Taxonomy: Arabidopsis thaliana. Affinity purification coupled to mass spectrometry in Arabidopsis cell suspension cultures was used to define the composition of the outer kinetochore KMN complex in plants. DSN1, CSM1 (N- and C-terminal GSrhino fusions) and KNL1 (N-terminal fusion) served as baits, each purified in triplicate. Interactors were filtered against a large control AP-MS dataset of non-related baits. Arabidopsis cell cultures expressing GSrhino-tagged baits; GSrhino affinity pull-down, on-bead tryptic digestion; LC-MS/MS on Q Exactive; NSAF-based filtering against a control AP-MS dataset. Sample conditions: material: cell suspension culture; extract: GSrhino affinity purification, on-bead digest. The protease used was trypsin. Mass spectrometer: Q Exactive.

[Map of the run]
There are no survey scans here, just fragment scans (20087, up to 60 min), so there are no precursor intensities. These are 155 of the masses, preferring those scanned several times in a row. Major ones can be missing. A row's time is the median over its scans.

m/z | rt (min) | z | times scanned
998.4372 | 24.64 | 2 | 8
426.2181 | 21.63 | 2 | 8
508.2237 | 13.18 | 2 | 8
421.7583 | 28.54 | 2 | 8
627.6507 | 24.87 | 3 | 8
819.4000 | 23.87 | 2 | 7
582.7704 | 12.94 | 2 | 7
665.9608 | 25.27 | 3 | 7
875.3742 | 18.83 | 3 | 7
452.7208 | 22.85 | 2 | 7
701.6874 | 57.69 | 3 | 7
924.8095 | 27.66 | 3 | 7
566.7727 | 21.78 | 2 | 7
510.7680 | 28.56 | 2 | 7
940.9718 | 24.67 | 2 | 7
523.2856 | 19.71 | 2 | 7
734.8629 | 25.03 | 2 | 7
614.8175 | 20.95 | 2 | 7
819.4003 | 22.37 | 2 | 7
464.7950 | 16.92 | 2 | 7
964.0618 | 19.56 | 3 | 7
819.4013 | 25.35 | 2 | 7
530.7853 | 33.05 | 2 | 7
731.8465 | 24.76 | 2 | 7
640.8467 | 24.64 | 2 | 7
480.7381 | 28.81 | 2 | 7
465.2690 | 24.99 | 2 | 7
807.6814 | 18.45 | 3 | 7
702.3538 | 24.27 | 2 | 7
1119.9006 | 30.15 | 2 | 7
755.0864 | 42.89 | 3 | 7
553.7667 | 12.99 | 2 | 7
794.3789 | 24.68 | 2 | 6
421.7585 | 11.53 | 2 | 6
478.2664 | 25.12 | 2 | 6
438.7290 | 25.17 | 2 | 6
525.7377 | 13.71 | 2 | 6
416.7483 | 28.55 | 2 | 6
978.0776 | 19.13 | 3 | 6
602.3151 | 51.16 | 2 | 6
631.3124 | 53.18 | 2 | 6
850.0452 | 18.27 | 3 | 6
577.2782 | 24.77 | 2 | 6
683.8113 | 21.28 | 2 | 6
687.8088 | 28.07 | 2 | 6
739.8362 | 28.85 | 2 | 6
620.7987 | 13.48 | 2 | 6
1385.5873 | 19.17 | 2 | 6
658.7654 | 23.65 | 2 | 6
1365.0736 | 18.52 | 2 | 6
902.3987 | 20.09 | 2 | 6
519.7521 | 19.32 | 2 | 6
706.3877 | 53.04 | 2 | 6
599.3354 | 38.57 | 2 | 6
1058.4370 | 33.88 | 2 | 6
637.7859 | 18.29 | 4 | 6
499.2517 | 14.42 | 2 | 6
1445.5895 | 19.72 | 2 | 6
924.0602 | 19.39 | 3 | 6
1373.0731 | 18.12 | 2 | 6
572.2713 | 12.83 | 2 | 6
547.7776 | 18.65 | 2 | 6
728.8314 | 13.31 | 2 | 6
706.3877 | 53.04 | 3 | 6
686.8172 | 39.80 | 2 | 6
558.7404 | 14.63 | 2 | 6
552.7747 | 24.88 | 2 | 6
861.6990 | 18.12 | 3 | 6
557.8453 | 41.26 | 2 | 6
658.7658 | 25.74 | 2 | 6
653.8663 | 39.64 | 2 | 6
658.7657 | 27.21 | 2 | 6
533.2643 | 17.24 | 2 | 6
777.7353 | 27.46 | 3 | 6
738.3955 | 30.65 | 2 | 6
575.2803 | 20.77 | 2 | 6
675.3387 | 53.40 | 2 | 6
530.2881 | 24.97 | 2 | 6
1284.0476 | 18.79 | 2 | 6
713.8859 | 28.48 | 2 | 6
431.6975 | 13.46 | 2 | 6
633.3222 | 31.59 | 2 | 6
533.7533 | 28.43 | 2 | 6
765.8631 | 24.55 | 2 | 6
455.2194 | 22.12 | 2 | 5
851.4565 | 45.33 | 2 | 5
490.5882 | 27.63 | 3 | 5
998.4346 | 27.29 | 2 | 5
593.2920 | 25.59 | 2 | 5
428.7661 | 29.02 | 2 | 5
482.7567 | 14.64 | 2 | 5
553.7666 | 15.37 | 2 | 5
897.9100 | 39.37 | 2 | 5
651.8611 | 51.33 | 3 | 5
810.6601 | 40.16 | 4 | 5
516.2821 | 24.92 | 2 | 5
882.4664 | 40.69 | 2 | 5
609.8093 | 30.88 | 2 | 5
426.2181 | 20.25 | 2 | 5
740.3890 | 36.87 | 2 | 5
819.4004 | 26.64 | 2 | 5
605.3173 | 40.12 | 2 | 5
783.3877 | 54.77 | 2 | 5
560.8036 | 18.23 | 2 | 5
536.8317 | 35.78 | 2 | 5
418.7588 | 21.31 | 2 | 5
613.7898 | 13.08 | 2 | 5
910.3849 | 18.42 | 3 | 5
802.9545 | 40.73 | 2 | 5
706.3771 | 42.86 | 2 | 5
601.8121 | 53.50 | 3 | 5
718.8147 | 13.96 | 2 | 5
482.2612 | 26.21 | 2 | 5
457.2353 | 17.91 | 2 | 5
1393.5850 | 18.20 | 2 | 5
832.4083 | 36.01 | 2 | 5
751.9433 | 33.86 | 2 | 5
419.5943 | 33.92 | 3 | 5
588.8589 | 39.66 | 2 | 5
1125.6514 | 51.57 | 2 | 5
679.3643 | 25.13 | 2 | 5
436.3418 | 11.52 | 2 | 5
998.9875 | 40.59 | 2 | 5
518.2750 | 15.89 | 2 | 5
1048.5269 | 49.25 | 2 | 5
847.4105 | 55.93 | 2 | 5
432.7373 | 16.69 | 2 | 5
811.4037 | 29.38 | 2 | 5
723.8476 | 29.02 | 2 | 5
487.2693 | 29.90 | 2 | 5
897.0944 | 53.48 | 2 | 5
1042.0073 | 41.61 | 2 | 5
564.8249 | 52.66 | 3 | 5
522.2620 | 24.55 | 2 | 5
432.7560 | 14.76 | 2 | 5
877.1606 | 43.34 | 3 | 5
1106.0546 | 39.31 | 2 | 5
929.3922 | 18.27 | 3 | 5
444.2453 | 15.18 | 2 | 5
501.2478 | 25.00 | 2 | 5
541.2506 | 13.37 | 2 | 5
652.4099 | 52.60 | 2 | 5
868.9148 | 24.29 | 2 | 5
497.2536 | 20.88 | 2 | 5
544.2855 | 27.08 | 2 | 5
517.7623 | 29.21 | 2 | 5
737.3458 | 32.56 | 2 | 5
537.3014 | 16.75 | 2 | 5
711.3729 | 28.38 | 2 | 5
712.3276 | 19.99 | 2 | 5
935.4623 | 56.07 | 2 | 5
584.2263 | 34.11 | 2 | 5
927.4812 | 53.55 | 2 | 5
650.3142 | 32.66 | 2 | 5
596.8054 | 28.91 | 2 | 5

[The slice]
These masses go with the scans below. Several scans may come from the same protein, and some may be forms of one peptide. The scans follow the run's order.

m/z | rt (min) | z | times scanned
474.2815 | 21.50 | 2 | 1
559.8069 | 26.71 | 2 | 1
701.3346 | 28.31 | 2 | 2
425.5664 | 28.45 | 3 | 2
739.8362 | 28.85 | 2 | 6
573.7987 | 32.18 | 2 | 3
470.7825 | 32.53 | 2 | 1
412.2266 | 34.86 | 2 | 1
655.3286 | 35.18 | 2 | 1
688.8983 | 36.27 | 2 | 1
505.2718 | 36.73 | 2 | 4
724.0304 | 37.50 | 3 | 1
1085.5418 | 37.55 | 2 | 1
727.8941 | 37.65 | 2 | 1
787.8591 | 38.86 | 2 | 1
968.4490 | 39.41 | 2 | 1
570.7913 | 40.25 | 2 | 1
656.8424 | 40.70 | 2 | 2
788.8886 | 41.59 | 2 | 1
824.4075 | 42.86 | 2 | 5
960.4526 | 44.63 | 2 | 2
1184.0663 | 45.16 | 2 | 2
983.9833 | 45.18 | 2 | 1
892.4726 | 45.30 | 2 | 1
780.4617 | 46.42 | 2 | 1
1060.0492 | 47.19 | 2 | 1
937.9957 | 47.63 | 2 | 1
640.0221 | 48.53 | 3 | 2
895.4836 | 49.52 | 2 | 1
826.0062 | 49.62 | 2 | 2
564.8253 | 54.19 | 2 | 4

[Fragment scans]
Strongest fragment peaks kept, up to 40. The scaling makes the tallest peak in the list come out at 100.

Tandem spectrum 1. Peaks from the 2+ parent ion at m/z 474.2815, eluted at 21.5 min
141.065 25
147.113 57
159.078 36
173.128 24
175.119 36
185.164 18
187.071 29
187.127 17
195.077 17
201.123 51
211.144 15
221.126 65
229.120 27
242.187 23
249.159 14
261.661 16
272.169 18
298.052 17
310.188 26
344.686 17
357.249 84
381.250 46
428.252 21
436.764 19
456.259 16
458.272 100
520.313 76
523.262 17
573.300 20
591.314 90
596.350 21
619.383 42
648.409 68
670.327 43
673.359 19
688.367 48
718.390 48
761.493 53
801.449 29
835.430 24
Matched peaks: 147.113 is y1+ +K | 357.249 is y3+ +PI | 520.313 is y4+ +Y | 648.409 is y5+ +K | 761.493 is y6+ +I | 381.250 is y6++ | 187.071 is b2+ +GE | 428.252 is b4+ +IK | 591.314 is b5+ +Y | 688.367 is b6+ +P | 344.686 is b6++ | 801.449 is b7+ +I | 242.187 is y2-H2O+ | 436.764 is y7-H2O++ | 573.300 is b5-H2O+ | 159.078 is a2+ | 211.144 is internal PI
Suggested sequence: GEIKYPIK
Chance of being right: 0.99
Close rivals: -
Protein: T-complex protein 1 subunit alpha (CCT1, P28769)

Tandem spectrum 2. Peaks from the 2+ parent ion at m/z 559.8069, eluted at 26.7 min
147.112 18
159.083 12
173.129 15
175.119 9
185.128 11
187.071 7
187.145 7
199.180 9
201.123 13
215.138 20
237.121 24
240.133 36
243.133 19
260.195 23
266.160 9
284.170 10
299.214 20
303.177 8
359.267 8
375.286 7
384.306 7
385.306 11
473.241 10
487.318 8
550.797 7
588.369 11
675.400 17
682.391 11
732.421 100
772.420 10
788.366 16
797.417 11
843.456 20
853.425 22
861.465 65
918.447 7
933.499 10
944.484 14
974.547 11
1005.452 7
Matched peaks: 147.112 is y1+ +K | 260.195 is y2+ +L | 359.267 is y3+ +V | 487.318 is y5+ +GA | 588.369 is y6+ +T | 675.400 is y7+ +S | 732.421 is y8+ +G | 861.465 is y9+ +E | 974.547 is y10+ +L | 843.456 is y9-H2O+ | 240.133 is b3-H2O+ | 550.797 is precursor-H2O++ | 173.129 is internal SL-CO | 187.071 is internal EG | 201.123 is internal SL | 215.138 is internal LE-CO | 243.133 is internal LE
Suggested sequence: GSLEGSTGAVLK
Chance of being right: 0.99
Close rivals: -
Protein: Uncharacterized protein AT4g32610 (F4D11.190, O65538)

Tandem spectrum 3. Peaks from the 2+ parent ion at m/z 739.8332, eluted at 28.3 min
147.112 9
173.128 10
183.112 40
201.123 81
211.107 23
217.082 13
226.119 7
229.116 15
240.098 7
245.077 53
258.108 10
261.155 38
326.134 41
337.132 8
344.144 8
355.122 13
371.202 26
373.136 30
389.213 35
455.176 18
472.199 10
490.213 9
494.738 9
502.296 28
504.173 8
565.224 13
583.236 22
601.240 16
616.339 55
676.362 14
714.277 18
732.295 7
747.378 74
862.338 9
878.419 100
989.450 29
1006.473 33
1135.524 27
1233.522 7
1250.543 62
Matched peaks: 147.112 is y1+ +K | 261.155 is y2+ +N | 389.213 is y3+ +Q | 502.296 is y4+ +I | 616.339 is y5+ +N | 747.378 is y6+ +M | 878.419 is y7+ +M | 1006.473 is y8+ +Q | 1135.524 is y9+ +E | 1250.543 is y10+ +D | 229.116 is b2+ +EV | 344.144 is b3+ +D | 601.240 is b5+ +EQ | 371.202 is y3-H2O+ | 989.450 is y8-NH3+ | 1233.522 is y10-NH3+ | 211.107 is b2-H2O+ | 326.134 is b3-H2O+ | 455.176 is b4-H2O+ | 583.236 is b5-H2O+ | 714.277 is b6-H2O+ | 201.123 is a2+ | 217.082 is internal DE-CO | 240.098 is internal EQ-H2O | 245.077 is internal DE | 258.108 is internal EQ | 355.122 is internal DEQ-H2O | 373.136 is internal DEQ | 472.199 is internal VDEQ | 490.213 is internal MMNI | 504.173 is internal DEQM
Suggested sequence: EVDEQMMNIQNK
Chance of being right: 0.99
Close rivals: -
Protein: Tubulin beta-4 chain (TUBB4, P24636)

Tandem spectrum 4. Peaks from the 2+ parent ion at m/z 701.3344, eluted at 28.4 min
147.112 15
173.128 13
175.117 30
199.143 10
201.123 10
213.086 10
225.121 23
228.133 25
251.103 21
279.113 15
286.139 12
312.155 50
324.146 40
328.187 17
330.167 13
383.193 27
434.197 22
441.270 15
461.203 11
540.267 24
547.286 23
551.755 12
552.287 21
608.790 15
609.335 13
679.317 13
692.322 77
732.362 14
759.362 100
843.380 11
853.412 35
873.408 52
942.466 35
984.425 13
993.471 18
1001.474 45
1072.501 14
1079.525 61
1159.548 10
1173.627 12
Matched peaks: 175.117 is y1+ +R | 434.197 is y4+ +SGD | 547.286 is y5+ +I | 759.362 is y7+ +PD | 873.408 is y8+ +N | 1001.474 is y9+ +Q | 1072.501 is y10+ +A | 1159.548 is y11+ +S | 330.167 is b3+ +(ac)-SIS | 984.425 is y9-NH3+ | 225.121 is b2-H2O+ | 312.155 is b3-H2O+ | 383.193 is b4-H2O+ | 692.322 is precursor-H2O++ | 173.128 is internal IS-CO | 201.123 is internal IS | 213.086 is internal PD
Suggested sequence: (ac)-SISAQNPDISGDR
Chance of being right: 0.99
Close rivals: -
Protein: T-complex protein 1 subunit alpha (CCT1, P28769)

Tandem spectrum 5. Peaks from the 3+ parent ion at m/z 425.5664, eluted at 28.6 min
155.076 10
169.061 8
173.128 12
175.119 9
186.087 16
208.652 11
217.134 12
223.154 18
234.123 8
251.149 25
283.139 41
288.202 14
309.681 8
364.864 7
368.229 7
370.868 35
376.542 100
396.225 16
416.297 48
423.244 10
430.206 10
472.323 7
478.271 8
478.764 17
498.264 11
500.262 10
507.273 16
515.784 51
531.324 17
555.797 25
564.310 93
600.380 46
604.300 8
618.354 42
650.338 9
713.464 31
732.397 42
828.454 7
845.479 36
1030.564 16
Matched peaks: 416.297 is y3+ +LRK | 208.652 is y3++ | 531.324 is y4+ +D | 618.354 is y5+ +S | 309.681 is y5++ | 732.397 is y6+ +N | 845.479 is y7+ +L | 423.244 is y7++ | 1030.564 is y9+ +GQ | 515.784 is y9++ | 564.310 is y10++ +P | 376.542 is y10+++ | 430.206 is b4+ | 828.454 is y7-NH3+ | 478.271 is y8-H2O++ | 478.764 is y8-NH3++ | 507.273 is y9-NH3++ | 217.134 is a2+ | 186.087 is internal GQ | 283.139 is internal PGQ | 396.225 is internal PGQL
Suggested sequence: FPGQLNSDLRK
Chance of being right: 0.99
Close rivals: -
Protein: Tubulin beta-4 chain (TUBB4, P24636) (or a close relative)

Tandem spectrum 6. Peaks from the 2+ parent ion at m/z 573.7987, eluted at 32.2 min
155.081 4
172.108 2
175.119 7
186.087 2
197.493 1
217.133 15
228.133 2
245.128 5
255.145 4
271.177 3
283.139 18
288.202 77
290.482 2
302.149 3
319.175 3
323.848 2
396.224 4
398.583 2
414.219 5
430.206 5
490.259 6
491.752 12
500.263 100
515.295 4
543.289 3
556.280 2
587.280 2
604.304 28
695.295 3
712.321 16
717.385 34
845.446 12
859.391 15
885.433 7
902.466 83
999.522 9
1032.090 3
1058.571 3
Compared with scan 5, the neutral mass is about 128.09 Da lighter. Shared peaks include that scan's b4+. Shifted by that mass: that scan's y3+ to 288.202 (y2+ here), y5+ to 490.259 (y4+ here), y6+ to 604.304 (y5+ here), y7+ to 717.385 (y6+ here), y9+ to 902.466 (y8+ here).
Matched peaks: 175.119 is y1+ +R | 288.202 is y2+ +L | 490.259 is y4+ +SD | 604.304 is y5+ +N | 717.385 is y6+ +L | 845.446 is y7+ +Q | 902.466 is y8+ +G | 999.522 is y9+ +P | 500.263 is y9++ | 245.128 is b2+ +FP | 302.149 is b3+ +G | 430.206 is b4+ +Q | 543.289 is b5+ +L | 859.391 is b8+ +NSD | 271.177 is y2-NH3+ | 587.280 is y5-NH3+ | 414.219 is y7-H2O++ | 885.433 is y8-NH3+ | 491.752 is y9-NH3++ | 217.133 is a2+ | 515.295 is a5+ | 155.081 is internal PG | 186.087 is internal GQ | 228.133 is internal LN | 283.139 is internal PGQ | 396.224 is internal PGQL
Suggested sequence: FPGQLNSDLR
Chance of being right: 0.99
Close rivals: -
Protein: Tubulin beta-4 chain (TUBB4, P24636) (or a close relative)

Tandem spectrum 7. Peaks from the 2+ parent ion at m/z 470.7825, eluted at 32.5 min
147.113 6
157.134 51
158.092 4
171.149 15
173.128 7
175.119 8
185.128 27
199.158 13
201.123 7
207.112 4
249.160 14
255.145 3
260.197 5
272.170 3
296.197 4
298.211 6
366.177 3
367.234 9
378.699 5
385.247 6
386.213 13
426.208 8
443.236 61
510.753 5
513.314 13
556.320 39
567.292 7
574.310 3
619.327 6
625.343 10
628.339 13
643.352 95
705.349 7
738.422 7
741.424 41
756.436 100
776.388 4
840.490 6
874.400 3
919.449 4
Matched peaks: 175.119 is y1+ +R | 386.213 is y3+ +PN | 443.236 is y4+ +G | 556.320 is y5+ +L | 643.352 is y6+ +S | 756.436 is y7+ +L | 185.128 is b2+ +AI | 298.211 is b3+ +L | 385.247 is b4+ +S | 158.092 is y1-NH3+ | 426.208 is y4-NH3+ | 625.343 is y6-H2O+ | 738.422 is y7-H2O+ | 367.234 is b4-H2O+ | 157.134 is a2+ | 173.128 is internal LS-CO | 201.123 is internal LS
Suggested sequence: AILSLGPNR
Chance of being right: 0.98
Close rivals: -
Protein: polynucleotide adenylyltransferase (Q9FHZ9)

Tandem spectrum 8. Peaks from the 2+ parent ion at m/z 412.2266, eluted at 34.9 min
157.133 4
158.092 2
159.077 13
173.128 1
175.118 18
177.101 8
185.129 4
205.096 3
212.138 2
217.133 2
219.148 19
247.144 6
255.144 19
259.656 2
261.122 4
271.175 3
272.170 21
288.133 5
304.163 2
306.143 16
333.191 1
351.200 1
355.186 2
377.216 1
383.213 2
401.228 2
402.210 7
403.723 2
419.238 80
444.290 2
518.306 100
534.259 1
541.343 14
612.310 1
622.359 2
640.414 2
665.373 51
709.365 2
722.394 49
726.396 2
Matched peaks: 175.118 is y1+ +R | 272.170 is y2+ +P | 419.238 is y3+ +F | 518.306 is y4+ +V | 259.656 is y4++ | 665.373 is y5+ +F | 333.191 is y5++ | 722.394 is y6+ +G | 159.077 is b2+ +TG | 306.143 is b3+ +F | 158.092 is y1-NH3+ | 255.144 is y2-NH3+ | 401.228 is y3-H2O+ | 402.210 is y3-NH3+ | 288.133 is b3-H2O+ | 177.101 is internal GF-CO | 205.096 is internal GF | 219.148 is internal FV-CO | 247.144 is internal FV | 304.163 is internal GFV
Suggested sequence: TGFVFPR
Chance of being right: 0.99
Close rivals: -
Protein: Exocyst complex component SEC6 (SEC6, Q94AI6)

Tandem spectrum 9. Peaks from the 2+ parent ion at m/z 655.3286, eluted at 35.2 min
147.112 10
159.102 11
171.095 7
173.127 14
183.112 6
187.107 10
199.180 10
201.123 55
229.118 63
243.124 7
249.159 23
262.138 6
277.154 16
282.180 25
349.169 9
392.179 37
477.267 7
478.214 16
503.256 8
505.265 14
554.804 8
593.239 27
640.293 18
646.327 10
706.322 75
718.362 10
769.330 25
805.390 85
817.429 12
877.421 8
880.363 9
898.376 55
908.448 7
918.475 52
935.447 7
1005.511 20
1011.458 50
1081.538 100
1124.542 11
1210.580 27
Matched peaks: 147.112 is y1+ +K | 262.138 is y2+ +D | 349.169 is y3+ +S | 478.214 is y4+ +E | 593.239 is y5+ +D | 706.322 is y6+ +L | 805.390 is y7+ +V | 918.475 is y8+ +L | 1081.538 is y9+ +Y | 1210.580 is y10+ +E | 229.118 is b2+ +VE | 392.179 is b3+ +Y | 505.265 is b4+ +L | 201.123 is a2+ | 477.267 is a4+ | 646.327 is precursor-H2O++ | 249.159 is internal YL-CO | 277.154 is internal YL
Suggested sequence: VEYLVLDESDK
Chance of being right: 0.99
Close rivals: -
Protein: DEAD-box ATP-dependent RNA helicase 57 (RH57, Q84TG1)

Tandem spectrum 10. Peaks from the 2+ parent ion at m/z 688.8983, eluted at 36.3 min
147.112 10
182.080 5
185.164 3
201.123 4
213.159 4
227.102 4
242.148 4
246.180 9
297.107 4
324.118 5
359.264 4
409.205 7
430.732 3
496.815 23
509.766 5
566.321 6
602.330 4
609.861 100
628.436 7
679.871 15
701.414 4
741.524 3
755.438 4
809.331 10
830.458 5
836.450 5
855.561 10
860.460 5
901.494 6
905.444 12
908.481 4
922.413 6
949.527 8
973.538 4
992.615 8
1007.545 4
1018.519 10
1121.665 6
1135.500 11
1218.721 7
Matched peaks: 147.112 is y1+ +K | 246.180 is y2+ +V | 359.264 is y3+ +L | 628.436 is y6+ +GVL | 741.524 is y7+ +L | 855.561 is y8+ +N | 992.615 is y9+ +H | 496.815 is y9++ | 1121.665 is y10+ +E | 1218.721 is y11+ +P | 609.861 is y11++ | 905.444 is b9+ | 1018.519 is b10+ +L | 509.766 is b10++ | 185.164 is internal VL-CO | 213.159 is internal VL | 227.102 is internal PE
Suggested sequence: SAPEHNLGVLLVK
Chance of being right: 0.99
Close rivals: -
Protein: polynucleotide adenylyltransferase (Q9FHZ9)

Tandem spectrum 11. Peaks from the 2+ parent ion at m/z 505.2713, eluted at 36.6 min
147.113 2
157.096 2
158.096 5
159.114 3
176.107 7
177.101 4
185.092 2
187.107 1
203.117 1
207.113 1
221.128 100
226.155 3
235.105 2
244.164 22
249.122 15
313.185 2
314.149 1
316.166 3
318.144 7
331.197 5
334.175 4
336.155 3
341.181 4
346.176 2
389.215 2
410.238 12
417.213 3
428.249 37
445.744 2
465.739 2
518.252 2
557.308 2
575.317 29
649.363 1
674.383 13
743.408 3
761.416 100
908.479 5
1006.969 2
Matched peaks: no ion series assigned
Suggested sequence: unknown

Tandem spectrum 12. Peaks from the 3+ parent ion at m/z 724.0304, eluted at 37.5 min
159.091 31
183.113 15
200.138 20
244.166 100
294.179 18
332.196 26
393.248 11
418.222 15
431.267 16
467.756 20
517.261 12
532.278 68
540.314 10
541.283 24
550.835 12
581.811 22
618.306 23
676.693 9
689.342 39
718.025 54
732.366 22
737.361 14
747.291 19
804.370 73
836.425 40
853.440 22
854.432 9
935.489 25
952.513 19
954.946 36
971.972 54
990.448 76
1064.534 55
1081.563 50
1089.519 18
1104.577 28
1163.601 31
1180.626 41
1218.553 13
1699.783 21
Matched peaks: 244.166 is y2+ +PK | 517.261 is y5+ +SAD | 618.306 is y6+ +T | 689.342 is y7+ +A | 804.370 is y8+ +D | 990.448 is y9+ +W | 1089.519 is y10+ +V | 1218.553 is y11+ +E | 971.972 is y18++ | 853.440 is b8+ | 952.513 is b9+ +V | 1081.563 is b10+ +E | 541.283 is b10++ | 1180.626 is b11+ +V | 737.361 is b7-NH3+ | 836.425 is b8-NH3+ | 418.222 is b8-H2O++ | 935.489 is b9-NH3+ | 467.756 is b9-H2O++ | 1064.534 is b10-NH3+ | 532.278 is b10-H2O++ | 1163.601 is b11-NH3+ | 581.811 is b11-H2O++ | 732.366 is b13-H2O++ | 954.946 is b18-H2O++ | 200.138 is a2+ | 718.025 is precursor-H2O+++ | 159.091 is immonium W
Suggested sequence: QVSARPDVVEVWDATSADPK
Chance of being right: 0.99
Close rivals: -
Protein: Spliceosome associated protein-like (F17L22.120, Q9SVT1)

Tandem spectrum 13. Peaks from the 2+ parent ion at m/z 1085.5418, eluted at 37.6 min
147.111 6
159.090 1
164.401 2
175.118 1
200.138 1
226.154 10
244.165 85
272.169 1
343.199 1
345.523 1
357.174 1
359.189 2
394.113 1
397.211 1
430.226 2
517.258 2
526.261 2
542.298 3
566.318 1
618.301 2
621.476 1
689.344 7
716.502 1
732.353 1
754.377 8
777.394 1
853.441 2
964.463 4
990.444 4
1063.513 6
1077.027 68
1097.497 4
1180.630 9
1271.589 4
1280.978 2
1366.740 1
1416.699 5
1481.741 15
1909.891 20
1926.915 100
The same neutral mass as scan 12, at another charge and at about the same time. Recurring here: scan 12's b8+, b11+, y2+, y5+, y6+, y7+ and y9+.
Matched peaks: 147.111 is y1+ +K | 244.165 is y2+ +P | 359.189 is y3+ +D | 430.226 is y4+ +A | 517.258 is y5+ +S | 618.301 is y6+ +T | 689.344 is y7+ +A | 990.444 is y9+ +WD | 1416.699 is y13+ | 542.298 is b5+ | 754.377 is b7+ +PD | 853.441 is b8+ +V | 1180.630 is b11+ +VEV | 1481.741 is b13+ +WD | 1926.915 is b18+ | 226.154 is y2-H2O+ | 732.353 is b13-H2O++ | 1909.891 is b18-NH3+ | 200.138 is a2+ | 1077.027 is precursor-NH3++ | 159.090 is immonium W
Suggested sequence: QVSARPDVVEVWDATSADPK
Chance of being right: 0.99
Close rivals: -
Protein: Spliceosome associated protein-like (F17L22.120, Q9SVT1)

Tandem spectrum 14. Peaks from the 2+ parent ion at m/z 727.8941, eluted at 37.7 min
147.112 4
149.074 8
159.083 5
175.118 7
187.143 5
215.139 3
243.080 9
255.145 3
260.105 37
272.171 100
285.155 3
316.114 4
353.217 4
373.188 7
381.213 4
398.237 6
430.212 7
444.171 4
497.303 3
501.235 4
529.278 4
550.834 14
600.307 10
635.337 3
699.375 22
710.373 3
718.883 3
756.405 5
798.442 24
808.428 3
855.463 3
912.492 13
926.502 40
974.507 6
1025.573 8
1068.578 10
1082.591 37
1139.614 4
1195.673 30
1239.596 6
Matched peaks: 175.118 is y1+ +R | 272.171 is y2+ +P | 501.235 is y4+ +ND | 600.307 is y5+ +V | 699.375 is y6+ +V | 798.442 is y7+ +V | 926.502 is y8+ +Q | 1025.573 is y9+ +V | 1082.591 is y10+ +G | 1195.673 is y11+ +L | 260.105 is b2+ +MQ | 373.188 is b3+ +L | 430.212 is b4+ +G | 529.278 is b5+ +V | 756.405 is b7+ +QV | 1068.578 is b10+ +VVN | 255.145 is y2-NH3+ | 243.080 is b2-NH3+ | 718.883 is precursor-H2O++ | 285.155 is internal GVQ | 398.237 is internal QLGV
Suggested sequence: MQLGVQVVVNDPR
Chance of being right: 0.99
Close rivals: -
Protein: T-complex protein 1 subunit alpha (CCT1, P28769)

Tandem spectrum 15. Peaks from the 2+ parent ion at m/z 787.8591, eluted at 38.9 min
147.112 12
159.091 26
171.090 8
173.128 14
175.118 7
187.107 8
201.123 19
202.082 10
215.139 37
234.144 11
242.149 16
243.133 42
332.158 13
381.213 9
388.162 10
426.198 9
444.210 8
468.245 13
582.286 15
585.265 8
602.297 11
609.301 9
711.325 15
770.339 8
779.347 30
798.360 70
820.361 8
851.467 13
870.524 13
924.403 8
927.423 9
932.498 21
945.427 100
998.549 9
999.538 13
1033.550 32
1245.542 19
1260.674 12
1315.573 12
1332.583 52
Matched peaks: 147.112 is y1+ +K | 234.144 is y2+ +S | 381.213 is y3+ +F | 468.245 is y4+ +S | 582.286 is y5+ +N | 711.325 is y6+ +E | 798.360 is y7+ +S | 945.427 is y8+ +F | 1245.542 is y10+ +NW | 1332.583 is y11+ +S | 243.133 is b2+ +LE | 444.210 is b4+ +SN | 927.423 is y8-H2O+ | 426.198 is b4-H2O+ | 215.139 is a2+ | 779.347 is precursor-NH3++ | 202.082 is internal SN | 388.162 is internal SNW | 159.091 is immonium W
Suggested sequence: LESNWFSENSFSK
Chance of being right: 0.99
Close rivals: -
Protein: polynucleotide adenylyltransferase (Q9FHZ9)

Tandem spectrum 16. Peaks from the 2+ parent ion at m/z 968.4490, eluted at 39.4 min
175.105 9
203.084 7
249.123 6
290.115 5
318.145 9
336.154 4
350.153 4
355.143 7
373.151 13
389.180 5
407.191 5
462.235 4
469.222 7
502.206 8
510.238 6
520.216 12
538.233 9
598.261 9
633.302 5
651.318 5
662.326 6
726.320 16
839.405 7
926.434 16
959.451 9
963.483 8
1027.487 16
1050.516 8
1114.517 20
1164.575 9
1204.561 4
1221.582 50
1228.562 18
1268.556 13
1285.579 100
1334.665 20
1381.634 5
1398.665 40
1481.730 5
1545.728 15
Matched peaks: 469.222 is y3+ +M(ox)FR | 598.261 is y4+ +E | 726.320 is y5+ +Q | 839.405 is y6+ +I | 926.434 is y7+ +S | 1027.487 is y8+ +T | 1114.517 is y9+ +S | 1228.562 is y10+ +N | 1285.579 is y11+ +G | 1398.665 is y12+ +I | 1545.728 is y13+ +F | 203.084 is b2+ +MA | 290.115 is b3+ +S | 538.233 is b5+ +TF | 651.318 is b6+ +I | 662.326 is y5-CH4SO+ | 963.483 is y8-CH4SO+ | 1050.516 is y9-CH4SO+ | 1221.582 is y11-CH4SO+ | 1268.556 is y11-NH3+ | 1334.665 is y12-CH4SO+ | 1381.634 is y12-NH3+ | 1481.730 is y13-CH4SO+ | 373.151 is b4-H2O+ | 520.216 is b5-H2O+ | 633.302 is b6-H2O+ | 510.238 is a5+ | 959.451 is precursor-H2O++ | 249.123 is internal TF | 318.145 is internal STF-H2O | 336.154 is internal STF | 407.191 is internal ASTF
Suggested sequence: MASTFIGNSTSIQEM(ox)FR
Chance of being right: 0.99
Close rivals: -
Protein: Tubulin beta-4 chain (TUBB4, P24636) (or a close relative)

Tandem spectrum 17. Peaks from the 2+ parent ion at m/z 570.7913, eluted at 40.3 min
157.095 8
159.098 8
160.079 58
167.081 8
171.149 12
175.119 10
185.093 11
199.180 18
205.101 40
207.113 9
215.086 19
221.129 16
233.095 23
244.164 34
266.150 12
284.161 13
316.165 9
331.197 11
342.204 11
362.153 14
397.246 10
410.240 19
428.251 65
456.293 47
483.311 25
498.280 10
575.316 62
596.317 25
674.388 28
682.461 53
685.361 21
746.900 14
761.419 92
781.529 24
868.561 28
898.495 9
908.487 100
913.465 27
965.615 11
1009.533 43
Matched peaks: 244.164 is y2+ +PK | 331.197 is y3+ +S | 428.251 is y4+ +P | 575.316 is y5+ +F | 674.388 is y6+ +V | 761.419 is y7+ +S | 908.487 is y8+ +F | 1009.533 is y9+ +T | 233.095 is b2+ +MT | 410.240 is y4-H2O+ | 215.086 is b2-H2O+ | 362.153 is b3-H2O+ | 205.101 is a2+ | 167.081 is internal PS-H2O | 185.093 is internal PS
Suggested sequence: MTFSVFPSPK
Chance of being right: 0.99
Close rivals: -
Protein: Tubulin beta-4 chain (TUBB4, P24636) (or a close relative)

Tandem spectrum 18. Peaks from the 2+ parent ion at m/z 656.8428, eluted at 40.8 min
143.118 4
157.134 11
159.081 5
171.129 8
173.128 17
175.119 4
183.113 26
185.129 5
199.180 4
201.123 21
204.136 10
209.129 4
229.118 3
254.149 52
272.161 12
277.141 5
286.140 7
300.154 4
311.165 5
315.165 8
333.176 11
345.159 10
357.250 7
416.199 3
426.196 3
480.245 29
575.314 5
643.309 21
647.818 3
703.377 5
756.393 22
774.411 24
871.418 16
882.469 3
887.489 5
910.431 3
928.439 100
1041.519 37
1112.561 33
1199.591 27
Matched peaks: 204.136 is y2+ +GK | 333.176 is y3+ +E | 480.245 is y4+ +F | 643.309 is y5+ +Y | 756.393 is y6+ +L | 871.418 is y7+ +D | 928.439 is y8+ +G | 1041.519 is y9+ +L | 1112.561 is y10+ +A | 1199.591 is y11+ +S | 201.123 is b2+ +LS | 272.161 is b3+ +A | 315.165 is y3-H2O+ | 910.431 is y8-H2O+ | 183.113 is b2-H2O+ | 254.149 is b3-H2O+ | 173.128 is a2+ | 157.134 is internal AL-CO | 185.129 is internal AL | 229.118 is internal DL | 286.140 is internal LGD
Suggested sequence: LSALGDLYFEGK
Chance of being right: 0.99
Close rivals: -
Protein: Spliceosome associated protein-like (F17L22.120, Q9SVT1)

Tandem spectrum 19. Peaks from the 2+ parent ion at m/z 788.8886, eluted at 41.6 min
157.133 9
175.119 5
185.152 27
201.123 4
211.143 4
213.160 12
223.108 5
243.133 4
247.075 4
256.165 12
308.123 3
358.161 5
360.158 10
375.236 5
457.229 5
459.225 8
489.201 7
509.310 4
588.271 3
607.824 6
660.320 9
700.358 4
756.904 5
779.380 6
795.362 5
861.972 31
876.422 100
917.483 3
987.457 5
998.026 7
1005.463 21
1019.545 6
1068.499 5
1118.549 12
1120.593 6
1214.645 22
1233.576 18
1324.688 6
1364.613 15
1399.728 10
Matched peaks: 175.119 is y1+ +R | 375.236 is y3+ +SL | 779.380 is y7+ | 876.422 is y8+ +P | 1005.463 is y9+ +E | 1118.549 is y10+ +L | 1233.576 is y11+ +D | 1364.613 is y12+ +M | 213.160 is b2+ +VL | 459.225 is b4+ +MD | 987.457 is y9-H2O+ | 201.123 is internal SL | 243.133 is internal LE | 247.075 is internal MD | 358.161 is internal DLE | 360.158 is internal LMD | 489.201 is internal MDLE
Suggested sequence: VLMDLEPGTMDSLR
Chance of being right: 0.50
Close rivals: VLMDLEPGTMDSIR [0.50]
I/L variants: identical fragment masses.
Protein: Tubulin beta-4 chain (TUBB4, P24636) (or a close relative)

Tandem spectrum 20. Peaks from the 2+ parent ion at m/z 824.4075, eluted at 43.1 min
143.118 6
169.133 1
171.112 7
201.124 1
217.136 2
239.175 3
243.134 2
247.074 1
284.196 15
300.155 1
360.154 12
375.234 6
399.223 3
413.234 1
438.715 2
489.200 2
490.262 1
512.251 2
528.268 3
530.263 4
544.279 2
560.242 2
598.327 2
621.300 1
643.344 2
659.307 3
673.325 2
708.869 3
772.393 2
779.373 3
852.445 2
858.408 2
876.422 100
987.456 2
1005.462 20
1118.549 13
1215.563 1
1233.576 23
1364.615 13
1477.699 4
Matched peaks: 375.234 is y3+ +SLR | 490.262 is y4+ +D | 621.300 is y5+ +M | 779.373 is y7+ +GT | 876.422 is y8+ +P | 438.715 is y8++ | 1005.462 is y9+ +E | 1118.549 is y10+ +L | 1233.576 is y11+ +D | 1364.615 is y12+ +M | 1477.699 is y13+ +L | 171.112 is b2+ +AV | 284.196 is b3+ +L | 530.263 is b5+ +MD | 643.344 is b6+ +L | 772.393 is b7+ +E | 858.408 is y8-H2O+ | 987.456 is y9-H2O+ | 1215.563 is y11-H2O+ | 512.251 is b5-H2O+ | 143.118 is a2+ | 201.124 is internal SL | 243.134 is internal LE | 247.074 is internal MD | 489.200 is internal MDLE
Suggested sequence: AVLMDLEPGTMDSLR
Chance of being right: 0.50
Close rivals: AVLMDLEPGTMDSIR [0.50]
I/L variants: identical fragment masses.
Protein: Tubulin beta-4 chain (TUBB4, P24636) (or a close relative)

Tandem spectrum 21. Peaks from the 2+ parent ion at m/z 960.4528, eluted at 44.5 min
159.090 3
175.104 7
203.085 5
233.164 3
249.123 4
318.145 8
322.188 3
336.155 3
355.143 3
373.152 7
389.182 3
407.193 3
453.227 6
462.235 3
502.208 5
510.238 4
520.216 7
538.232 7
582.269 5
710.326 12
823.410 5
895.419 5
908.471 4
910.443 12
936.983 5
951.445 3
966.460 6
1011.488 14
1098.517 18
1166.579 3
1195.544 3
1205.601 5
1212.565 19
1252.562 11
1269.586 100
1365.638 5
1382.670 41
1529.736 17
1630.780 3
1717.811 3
Compared with scan 16, this peptide measures about 15.99 Da lighter. Recurring here: that scan's b2+ and b5+. Moved by the same mass: that scan's y3+ to 453.227, y4+ to 582.269, y5+ to 710.326, y6+ to 823.410, y7+ to 910.443.
Matched peaks: 322.188 is y2+ +FR | 453.227 is y3+ +M | 582.269 is y4+ +E | 710.326 is y5+ +Q | 823.410 is y6+ +I | 910.443 is y7+ +S | 1011.488 is y8+ +T | 1098.517 is y9+ +S | 1212.565 is y10+ +N | 1269.586 is y11+ +G | 1382.670 is y12+ +I | 1529.736 is y13+ +F | 1630.780 is y14+ +T | 1717.811 is y15+ +S | 203.085 is b2+ +MA | 538.232 is b5+ +STF | 1195.544 is y10-NH3+ | 1252.562 is y11-NH3+ | 1365.638 is y12-NH3+ | 373.152 is b4-H2O+ | 520.216 is b5-H2O+ | 510.238 is a5+ | 951.445 is precursor-H2O++ | 249.123 is internal TF | 318.145 is internal STF-H2O | 336.155 is internal STF | 407.193 is internal ASTF
Suggested sequence: MASTFIGNSTSIQEMFR
Chance of being right: 0.99
Close rivals: -
Protein: Tubulin beta-4 chain (TUBB4, P24636) (or a close relative)

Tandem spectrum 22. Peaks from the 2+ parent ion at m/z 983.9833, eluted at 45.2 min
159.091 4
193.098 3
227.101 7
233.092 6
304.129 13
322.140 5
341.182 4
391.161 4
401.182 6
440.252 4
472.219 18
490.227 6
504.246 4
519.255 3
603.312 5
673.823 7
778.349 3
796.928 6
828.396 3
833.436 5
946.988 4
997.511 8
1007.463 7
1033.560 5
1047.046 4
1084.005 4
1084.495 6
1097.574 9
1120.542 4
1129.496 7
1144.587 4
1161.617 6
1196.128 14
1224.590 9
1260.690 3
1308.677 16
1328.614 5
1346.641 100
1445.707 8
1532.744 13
Matched peaks: 519.255 is y4+ | 778.349 is y6+ +QM | 1007.463 is y8+ +TQ | 1120.542 is y9+ +L | 1346.641 is y11+ +PE | 673.823 is y11++ | 1445.707 is y12+ +V | 1532.744 is y13+ +S | 322.140 is b3+ +YSA | 1328.614 is y11-H2O+ | 233.092 is b2-H2O+ | 304.129 is b3-H2O+ | 504.246 is b5-H2O+ | 603.312 is b6-H2O+ | 227.101 is internal PE | 159.091 is immonium W
Suggested sequence: YSALSVPELTQQMWDAK
Chance of being right: 0.99
Close rivals: -
Protein: Tubulin beta-4 chain (TUBB4, P24636) (or a close relative)

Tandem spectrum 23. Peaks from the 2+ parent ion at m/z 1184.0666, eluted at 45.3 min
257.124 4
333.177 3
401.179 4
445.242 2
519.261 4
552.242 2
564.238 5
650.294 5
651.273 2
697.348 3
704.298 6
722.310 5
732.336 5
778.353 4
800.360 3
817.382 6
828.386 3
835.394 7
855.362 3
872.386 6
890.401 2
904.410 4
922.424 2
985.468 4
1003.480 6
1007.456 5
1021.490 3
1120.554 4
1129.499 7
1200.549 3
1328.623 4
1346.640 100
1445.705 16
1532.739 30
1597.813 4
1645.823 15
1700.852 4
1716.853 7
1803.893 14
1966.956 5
Against scan 22, this peptide measures about 400.17 Da heavier. Shared peaks include scan 22's y4+, y6+, y8+, y9+, y11+, y12+ and y13+. Moved by the same mass: that scan's b3+ to 722.310 (b7+ here).
Matched peaks: 333.177 is y3+ +DAK | 519.261 is y4+ +W | 650.294 is y5+ +M | 778.353 is y6+ +Q | 1007.456 is y8+ +TQ | 1120.554 is y9+ +L | 1346.640 is y11+ +PE | 1445.705 is y12+ +V | 1532.739 is y13+ +S | 1645.823 is y14+ +L | 1716.853 is y15+ +A | 1803.893 is y16+ +S | 1966.956 is y17+ +Y | 401.179 is b4+ | 564.238 is b5+ +Y | 651.273 is b6+ +S | 722.310 is b7+ +A | 835.394 is b8+ +L | 922.424 is b9+ +S | 1021.490 is b10+ +V | 1328.623 is y11-H2O+ | 704.298 is b7-H2O+ | 817.382 is b8-H2O+ | 904.410 is b9-H2O+ | 1003.480 is b10-H2O+ | 257.124 is internal QQ | 697.348 is internal PELTQQ
Suggested sequence: GSQQYSALSVPELTQQMWDAK
Chance of being right: 0.99
Close rivals: -
Protein: Tubulin beta-4 chain (TUBB4, P24636) (or a close relative)

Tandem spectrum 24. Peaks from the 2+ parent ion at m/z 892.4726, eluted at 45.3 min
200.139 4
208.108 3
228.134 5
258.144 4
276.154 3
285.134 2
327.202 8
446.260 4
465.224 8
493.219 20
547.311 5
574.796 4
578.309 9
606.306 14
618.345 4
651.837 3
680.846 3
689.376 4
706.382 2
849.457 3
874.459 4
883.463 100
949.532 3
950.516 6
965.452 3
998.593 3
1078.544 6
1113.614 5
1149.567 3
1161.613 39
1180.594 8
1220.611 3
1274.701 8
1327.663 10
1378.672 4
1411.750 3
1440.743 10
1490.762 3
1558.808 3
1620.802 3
Matched peaks: 276.154 is y2+ +EK | 446.260 is y4+ +GI | 547.311 is y5+ +T | 618.345 is y6+ +A | 689.376 is y7+ +A | 949.532 is y9+ +FI | 1161.613 is y11+ +PD | 1274.701 is y12+ +L | 1411.750 is y13+ +H | 706.382 is y13++ | 1558.808 is y14+ +F | 258.144 is y2-H2O+ | 208.108 is b2-H2O+ | 493.219 is b4-NH3+ | 606.306 is b5-NH3+ | 965.452 is b8-NH3+ | 1078.544 is b9-NH3+ | 1149.567 is b10-NH3+ | 574.796 is b10-H2O++ | 1220.611 is b11-NH3+ | 1378.672 is b13-NH3+ | 1490.762 is b14-H2O+ | 1620.802 is b15-NH3+ | 883.463 is precursor-H2O++ | 285.134 is internal FH
Suggested sequence: QPFHLPDFIAATGIEK
Chance of being right: 0.99
Close rivals: -
Protein: Spliceosome associated protein-like (F17L22.120, Q9SVT1)

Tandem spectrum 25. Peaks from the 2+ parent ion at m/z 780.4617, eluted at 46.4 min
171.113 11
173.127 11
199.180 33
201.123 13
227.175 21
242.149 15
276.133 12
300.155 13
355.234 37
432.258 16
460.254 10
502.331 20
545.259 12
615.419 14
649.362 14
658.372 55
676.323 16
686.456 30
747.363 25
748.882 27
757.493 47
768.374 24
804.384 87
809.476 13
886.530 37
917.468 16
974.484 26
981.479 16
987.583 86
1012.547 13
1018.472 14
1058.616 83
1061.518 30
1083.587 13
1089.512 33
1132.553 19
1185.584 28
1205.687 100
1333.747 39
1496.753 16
Matched peaks: 502.331 is y4+ | 615.419 is y5+ +I | 686.456 is y6+ +A | 757.493 is y7+ +A | 886.530 is y8+ +E | 987.583 is y9+ +T | 1058.616 is y10+ +A | 1205.687 is y11+ +F | 1333.747 is y12+ +Q | 227.175 is b2+ +II | 355.234 is b3+ +Q | 658.372 is y12-H2O++ | 199.180 is a2+ | 242.149 is internal IQ | 276.133 is internal QF | 460.254 is internal IQFA
Suggested sequence: IIQFATEAAITILR
Chance of being right: 0.99
Close rivals: -
Protein: T-complex protein 1 subunit alpha (CCT1, P28769)

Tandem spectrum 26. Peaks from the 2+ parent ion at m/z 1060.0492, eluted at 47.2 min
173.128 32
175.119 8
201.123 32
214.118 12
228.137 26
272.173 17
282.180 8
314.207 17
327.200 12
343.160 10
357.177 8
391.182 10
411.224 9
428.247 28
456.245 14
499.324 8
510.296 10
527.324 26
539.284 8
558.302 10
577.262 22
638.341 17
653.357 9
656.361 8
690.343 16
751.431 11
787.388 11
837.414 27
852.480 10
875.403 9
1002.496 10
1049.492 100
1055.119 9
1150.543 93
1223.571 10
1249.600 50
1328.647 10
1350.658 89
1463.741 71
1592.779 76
Matched peaks: 391.182 is y3+ +DEK | 577.262 is y4+ +W | 690.343 is y5+ +L | 837.414 is y6+ +F | 1049.492 is y8+ +PD | 1150.543 is y9+ +T | 1249.600 is y10+ +V | 1350.658 is y11+ +T | 1463.741 is y12+ +L | 1592.779 is y13+ +E | 201.123 is b2+ +TV | 314.207 is b3+ +L | 428.247 is b4+ +N | 527.324 is b5+ +V | 656.361 is b6+ +E | 411.224 is b4-NH3+ | 510.296 is b5-NH3+ | 751.431 is b7-H2O+ | 852.480 is b8-H2O+ | 173.128 is a2+ | 499.324 is a5+ | 214.118 is internal NV | 228.137 is internal LN | 327.200 is internal VLN | 343.160 is internal NVE | 456.245 is internal LNVE
Suggested sequence: TVLNVELTVTPDFLWDEK
Chance of being right: 0.99
Close rivals: -
Protein: DExH-box ATP-dependent RNA helicase DExH12 (BRR2A, Q9SYP1)

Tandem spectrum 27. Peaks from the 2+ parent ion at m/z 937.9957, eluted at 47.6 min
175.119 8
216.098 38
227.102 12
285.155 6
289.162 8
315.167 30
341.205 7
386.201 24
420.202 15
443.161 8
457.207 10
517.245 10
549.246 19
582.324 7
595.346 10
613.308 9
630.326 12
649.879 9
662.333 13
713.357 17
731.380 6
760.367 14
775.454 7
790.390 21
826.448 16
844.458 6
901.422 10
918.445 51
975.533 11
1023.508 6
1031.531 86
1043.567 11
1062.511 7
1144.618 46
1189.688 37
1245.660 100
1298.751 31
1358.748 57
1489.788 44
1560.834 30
Matched peaks: 175.119 is y1+ +R | 289.162 is y2+ +N | 420.202 is y3+ +M | 549.246 is y4+ +E | 662.333 is y5+ +L | 790.390 is y6+ +Q | 918.445 is y7+ +Q | 1031.531 is y8+ +L | 1144.618 is y9+ +I | 1245.660 is y10+ +T | 1358.748 is y11+ +L | 1489.788 is y12+ +M | 1560.834 is y13+ +A | 216.098 is b2+ +TN | 315.167 is b3+ +V | 386.201 is b4+ +A | 517.245 is b5+ +M | 630.326 is b6+ +L | 731.380 is b7+ +T | 844.458 is b8+ +I | 901.422 is y7-NH3+ | 613.308 is b6-NH3+ | 713.357 is b7-H2O+ | 826.448 is b8-H2O+ | 285.155 is internal NVA
Suggested sequence: TNVAMLTILQQLEMNR
Chance of being right: 0.99
Close rivals: -
Protein: DExH-box ATP-dependent RNA helicase DExH12 (BRR2A, Q9SYP1)

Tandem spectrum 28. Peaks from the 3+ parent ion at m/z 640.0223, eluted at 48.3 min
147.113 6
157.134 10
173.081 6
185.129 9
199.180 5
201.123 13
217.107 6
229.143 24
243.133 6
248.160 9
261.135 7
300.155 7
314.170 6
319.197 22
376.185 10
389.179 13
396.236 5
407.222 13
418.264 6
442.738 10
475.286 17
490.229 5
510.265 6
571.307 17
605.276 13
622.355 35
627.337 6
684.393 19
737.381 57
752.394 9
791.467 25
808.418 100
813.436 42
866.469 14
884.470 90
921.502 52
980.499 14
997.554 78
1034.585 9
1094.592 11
Matched peaks: 147.113 is y1+ +K | 248.160 is y2+ +T | 319.197 is y3+ +A | 418.264 is y4+ +V | 475.286 is y5+ +G | 622.355 is y6+ +F | 737.381 is y7+ +D | 808.418 is y8+ +A | 921.502 is y9+ +L | 1034.585 is y10+ +L | 571.307 is b5+ | 684.393 is b6+ +L | 813.436 is b7+ +E | 407.222 is b7++ | 884.470 is b8+ +A | 442.738 is b8++ | 997.554 is b9+ +L | 201.123 is y4-NH3++ | 229.143 is y5-H2O++ | 157.134 is internal LA-CO | 185.129 is internal LA | 243.133 is internal EL | 300.155 is internal LAD | 314.170 is internal ELA
Suggested sequence: KELAELEALLADFGVATK
Chance of being right: 0.99
Close rivals: -
Protein: Uncharacterized protein AT4g32610 (F4D11.190, O65538)

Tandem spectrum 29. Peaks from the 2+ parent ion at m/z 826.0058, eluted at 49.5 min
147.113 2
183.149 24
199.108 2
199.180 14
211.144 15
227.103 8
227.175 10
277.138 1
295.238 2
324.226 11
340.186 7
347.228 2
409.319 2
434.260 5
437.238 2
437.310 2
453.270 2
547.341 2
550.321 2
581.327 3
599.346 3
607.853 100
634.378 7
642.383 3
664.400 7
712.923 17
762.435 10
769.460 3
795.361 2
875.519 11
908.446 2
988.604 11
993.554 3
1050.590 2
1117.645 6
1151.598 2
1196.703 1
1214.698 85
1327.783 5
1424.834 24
Matched peaks: 147.113 is y1+ +K | 347.228 is y3+ +SI | 434.260 is y4+ +S | 547.341 is y5+ +I | 634.378 is y6+ +S | 762.435 is y7+ +Q | 875.519 is y8+ +L | 988.604 is y9+ +L | 1117.645 is y10+ +E | 1214.698 is y11+ +P | 607.853 is y11++ | 1327.783 is y12+ +L | 664.400 is y12++ | 1424.834 is y13+ +P | 712.923 is y13++ | 769.460 is y14++ +L | 227.175 is b2+ +LL | 324.226 is b3+ +P | 437.310 is b4+ +L | 550.321 is y10-H2O++ | 599.346 is y11-NH3++ | 199.180 is a2+ | 409.319 is a4+ | 183.149 is internal LP-CO | 199.108 is internal PE-CO | 211.144 is internal LP | 227.103 is internal PE | 340.186 is internal LPE | 437.238 is internal PLPE | 453.270 is internal LPEL | 581.327 is internal PELLQ
Suggested sequence: LLPLPELLQSISSIK
Chance of being right: 0.99
Close rivals: -
Protein: Exocyst complex component SEC6 (SEC6, Q94AI6)

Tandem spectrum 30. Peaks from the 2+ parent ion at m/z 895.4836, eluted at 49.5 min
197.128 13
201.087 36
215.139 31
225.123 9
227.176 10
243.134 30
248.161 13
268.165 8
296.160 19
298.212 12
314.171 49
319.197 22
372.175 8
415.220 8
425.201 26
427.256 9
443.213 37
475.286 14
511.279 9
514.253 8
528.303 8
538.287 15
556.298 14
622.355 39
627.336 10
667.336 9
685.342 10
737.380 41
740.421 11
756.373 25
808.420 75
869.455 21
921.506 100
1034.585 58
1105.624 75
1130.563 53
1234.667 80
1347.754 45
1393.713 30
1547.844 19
Relative to scan 28, this peptide measures about 128.09 Da lighter. Recurring here: scan 28's y2+, y3+, y5+, y6+, y7+, y8+, y9+ and y10+. Shifted by that mass: scan 28's b5+ to 443.213 (b4+ here), b6+ to 556.298 (b5+ here), b7+ to 685.342 (b6+ here), b8+ to 756.373 (b7+ here), b9+ to 869.455 (b8+ here).
Matched peaks: 248.161 is y2+ +TK | 319.197 is y3+ +A | 475.286 is y5+ +GV | 622.355 is y6+ +F | 737.380 is y7+ +D | 808.420 is y8+ +A | 921.506 is y9+ +L | 1034.585 is y10+ +L | 1105.624 is y11+ +A | 1234.667 is y12+ +E | 1347.754 is y13+ +L | 1547.844 is y15+ +AE | 243.134 is b2+ +EL | 314.171 is b3+ +A | 443.213 is b4+ +E | 556.298 is b5+ +L | 685.342 is b6+ +E | 756.373 is b7+ +A | 869.455 is b8+ +L | 225.123 is b2-H2O+ | 296.160 is b3-H2O+ | 425.201 is b4-H2O+ | 538.287 is b5-H2O+ | 215.139 is a2+ | 415.220 is a4+ | 528.303 is a5+ | 201.087 is internal AE | 227.176 is internal LL | 298.212 is internal ALL | 372.175 is internal ELE | 427.256 is internal LAEL
Suggested sequence: ELAELEALLADFGVATK
Chance of being right: 0.99
Close rivals: -
Protein: Uncharacterized protein AT4g32610 (F4D11.190, O65538)

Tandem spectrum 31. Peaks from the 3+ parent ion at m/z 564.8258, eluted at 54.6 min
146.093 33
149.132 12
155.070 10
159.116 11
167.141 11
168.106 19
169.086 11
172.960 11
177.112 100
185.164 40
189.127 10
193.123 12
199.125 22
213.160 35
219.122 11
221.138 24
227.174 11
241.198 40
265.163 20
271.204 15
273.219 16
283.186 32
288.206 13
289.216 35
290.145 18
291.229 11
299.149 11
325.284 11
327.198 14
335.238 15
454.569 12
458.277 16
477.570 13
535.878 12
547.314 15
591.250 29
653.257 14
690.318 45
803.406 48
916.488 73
Matched peaks: no ion series assigned
Suggested sequence: unassigned

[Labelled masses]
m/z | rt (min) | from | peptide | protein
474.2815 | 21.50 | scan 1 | GEIKYPIK | CCT1
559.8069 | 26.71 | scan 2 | GSLEGSTGAVLK | F4D11.190
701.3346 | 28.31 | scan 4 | (ac)-SISAQNPDISGDR | CCT1
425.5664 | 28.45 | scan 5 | FPGQLNSDLRK | TUBB4 (or a close relative)
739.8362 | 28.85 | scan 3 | EVDEQMMNIQNK | TUBB4
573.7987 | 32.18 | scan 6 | FPGQLNSDLR | TUBB4 (or a close relative)
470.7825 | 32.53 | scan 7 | AILSLGPNR | polynucleotide adenylyltransferase (Q9FHZ9)
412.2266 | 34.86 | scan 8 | TGFVFPR | SEC6
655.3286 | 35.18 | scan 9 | VEYLVLDESDK | RH57
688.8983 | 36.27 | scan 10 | SAPEHNLGVLLVK | polynucleotide adenylyltransferase (Q9FHZ9)
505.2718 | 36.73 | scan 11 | unknown | -
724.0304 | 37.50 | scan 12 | QVSARPDVVEVWDATSADPK | F17L22.120
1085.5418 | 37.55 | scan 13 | QVSARPDVVEVWDATSADPK | F17L22.120
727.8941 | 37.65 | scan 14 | MQLGVQVVVNDPR | CCT1
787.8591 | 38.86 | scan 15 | LESNWFSENSFSK | polynucleotide adenylyltransferase (Q9FHZ9)
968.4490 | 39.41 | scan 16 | MASTFIGNSTSIQEM(ox)FR | TUBB4 (or a close relative)
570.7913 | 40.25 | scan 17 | MTFSVFPSPK | TUBB4 (or a close relative)
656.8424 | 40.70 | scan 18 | LSALGDLYFEGK | F17L22.120
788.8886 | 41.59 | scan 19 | VLMDLEPGTMDSLR (I or L uncertain) | TUBB4 (or a close relative)
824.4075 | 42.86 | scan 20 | AVLMDLEPGTMDSLR (I or L uncertain) | TUBB4 (or a close relative)
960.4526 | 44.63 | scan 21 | MASTFIGNSTSIQEMFR | TUBB4 (or a close relative)
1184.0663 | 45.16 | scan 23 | GSQQYSALSVPELTQQMWDAK | TUBB4 (or a close relative)
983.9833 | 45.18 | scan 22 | YSALSVPELTQQMWDAK | TUBB4 (or a close relative)
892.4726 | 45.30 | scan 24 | QPFHLPDFIAATGIEK | F17L22.120
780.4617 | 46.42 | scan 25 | IIQFATEAAITILR | CCT1
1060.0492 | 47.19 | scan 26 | TVLNVELTVTPDFLWDEK | BRR2A
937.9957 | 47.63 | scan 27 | TNVAMLTILQQLEMNR | BRR2A
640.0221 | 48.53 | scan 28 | KELAELEALLADFGVATK | F4D11.190
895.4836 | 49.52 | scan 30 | ELAELEALLADFGVATK | F4D11.190
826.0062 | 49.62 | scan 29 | LLPLPELLQSISSIK | SEC6
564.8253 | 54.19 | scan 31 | unknown | -

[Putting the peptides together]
- Scans 1, 4, 14 and 25: 4 peptides of T-complex protein 1 subunit alpha (CCT1, P28769). These scans cover residues 2-14, 189-196, 249-261 and 516-529 of its 545 residues.
- Scans 2, 28 and 30: 3 peptides of Uncharacterized protein AT4g32610 (F4D11.190, O65538). These scans cover residues 169-186 and 401-412 of its 557 residues.
- Scans 3, 5, 6, 16, 17, 19, 20, 21, 22 and 23: 9 peptides of Tubulin beta-4 chain (TUBB4, P24636). These scans cover residues 63-77, 165-174, 242-252, 277-297, 325-336 and 363-379 of its 444 residues. 8 of the peptides could also come from a close relative.
- Scans 7, 10 and 15: 3 peptides of polynucleotide adenylyltransferase (Q9FHZ9). These scans cover residues 103-115, 307-319 and 398-406 of its 533 residues.
- Scans 8 and 29: 2 peptides of Exocyst complex component SEC6 (SEC6, Q94AI6). These scans cover residues 21-35 and 730-736 of its 752 residues.
- Scans 12, 13, 18 and 24: 3 peptides of Spliceosome associated protein-like (F17L22.120, Q9SVT1). These scans cover residues 166-185, 290-305 and 363-374 of its 700 residues.
- Scans 26 and 27: 2 peptides of DExH-box ATP-dependent RNA helicase DExH12 (BRR2A, Q9SYP1). These scans cover residues 534-549 and 1220-1237 of its 2171 residues.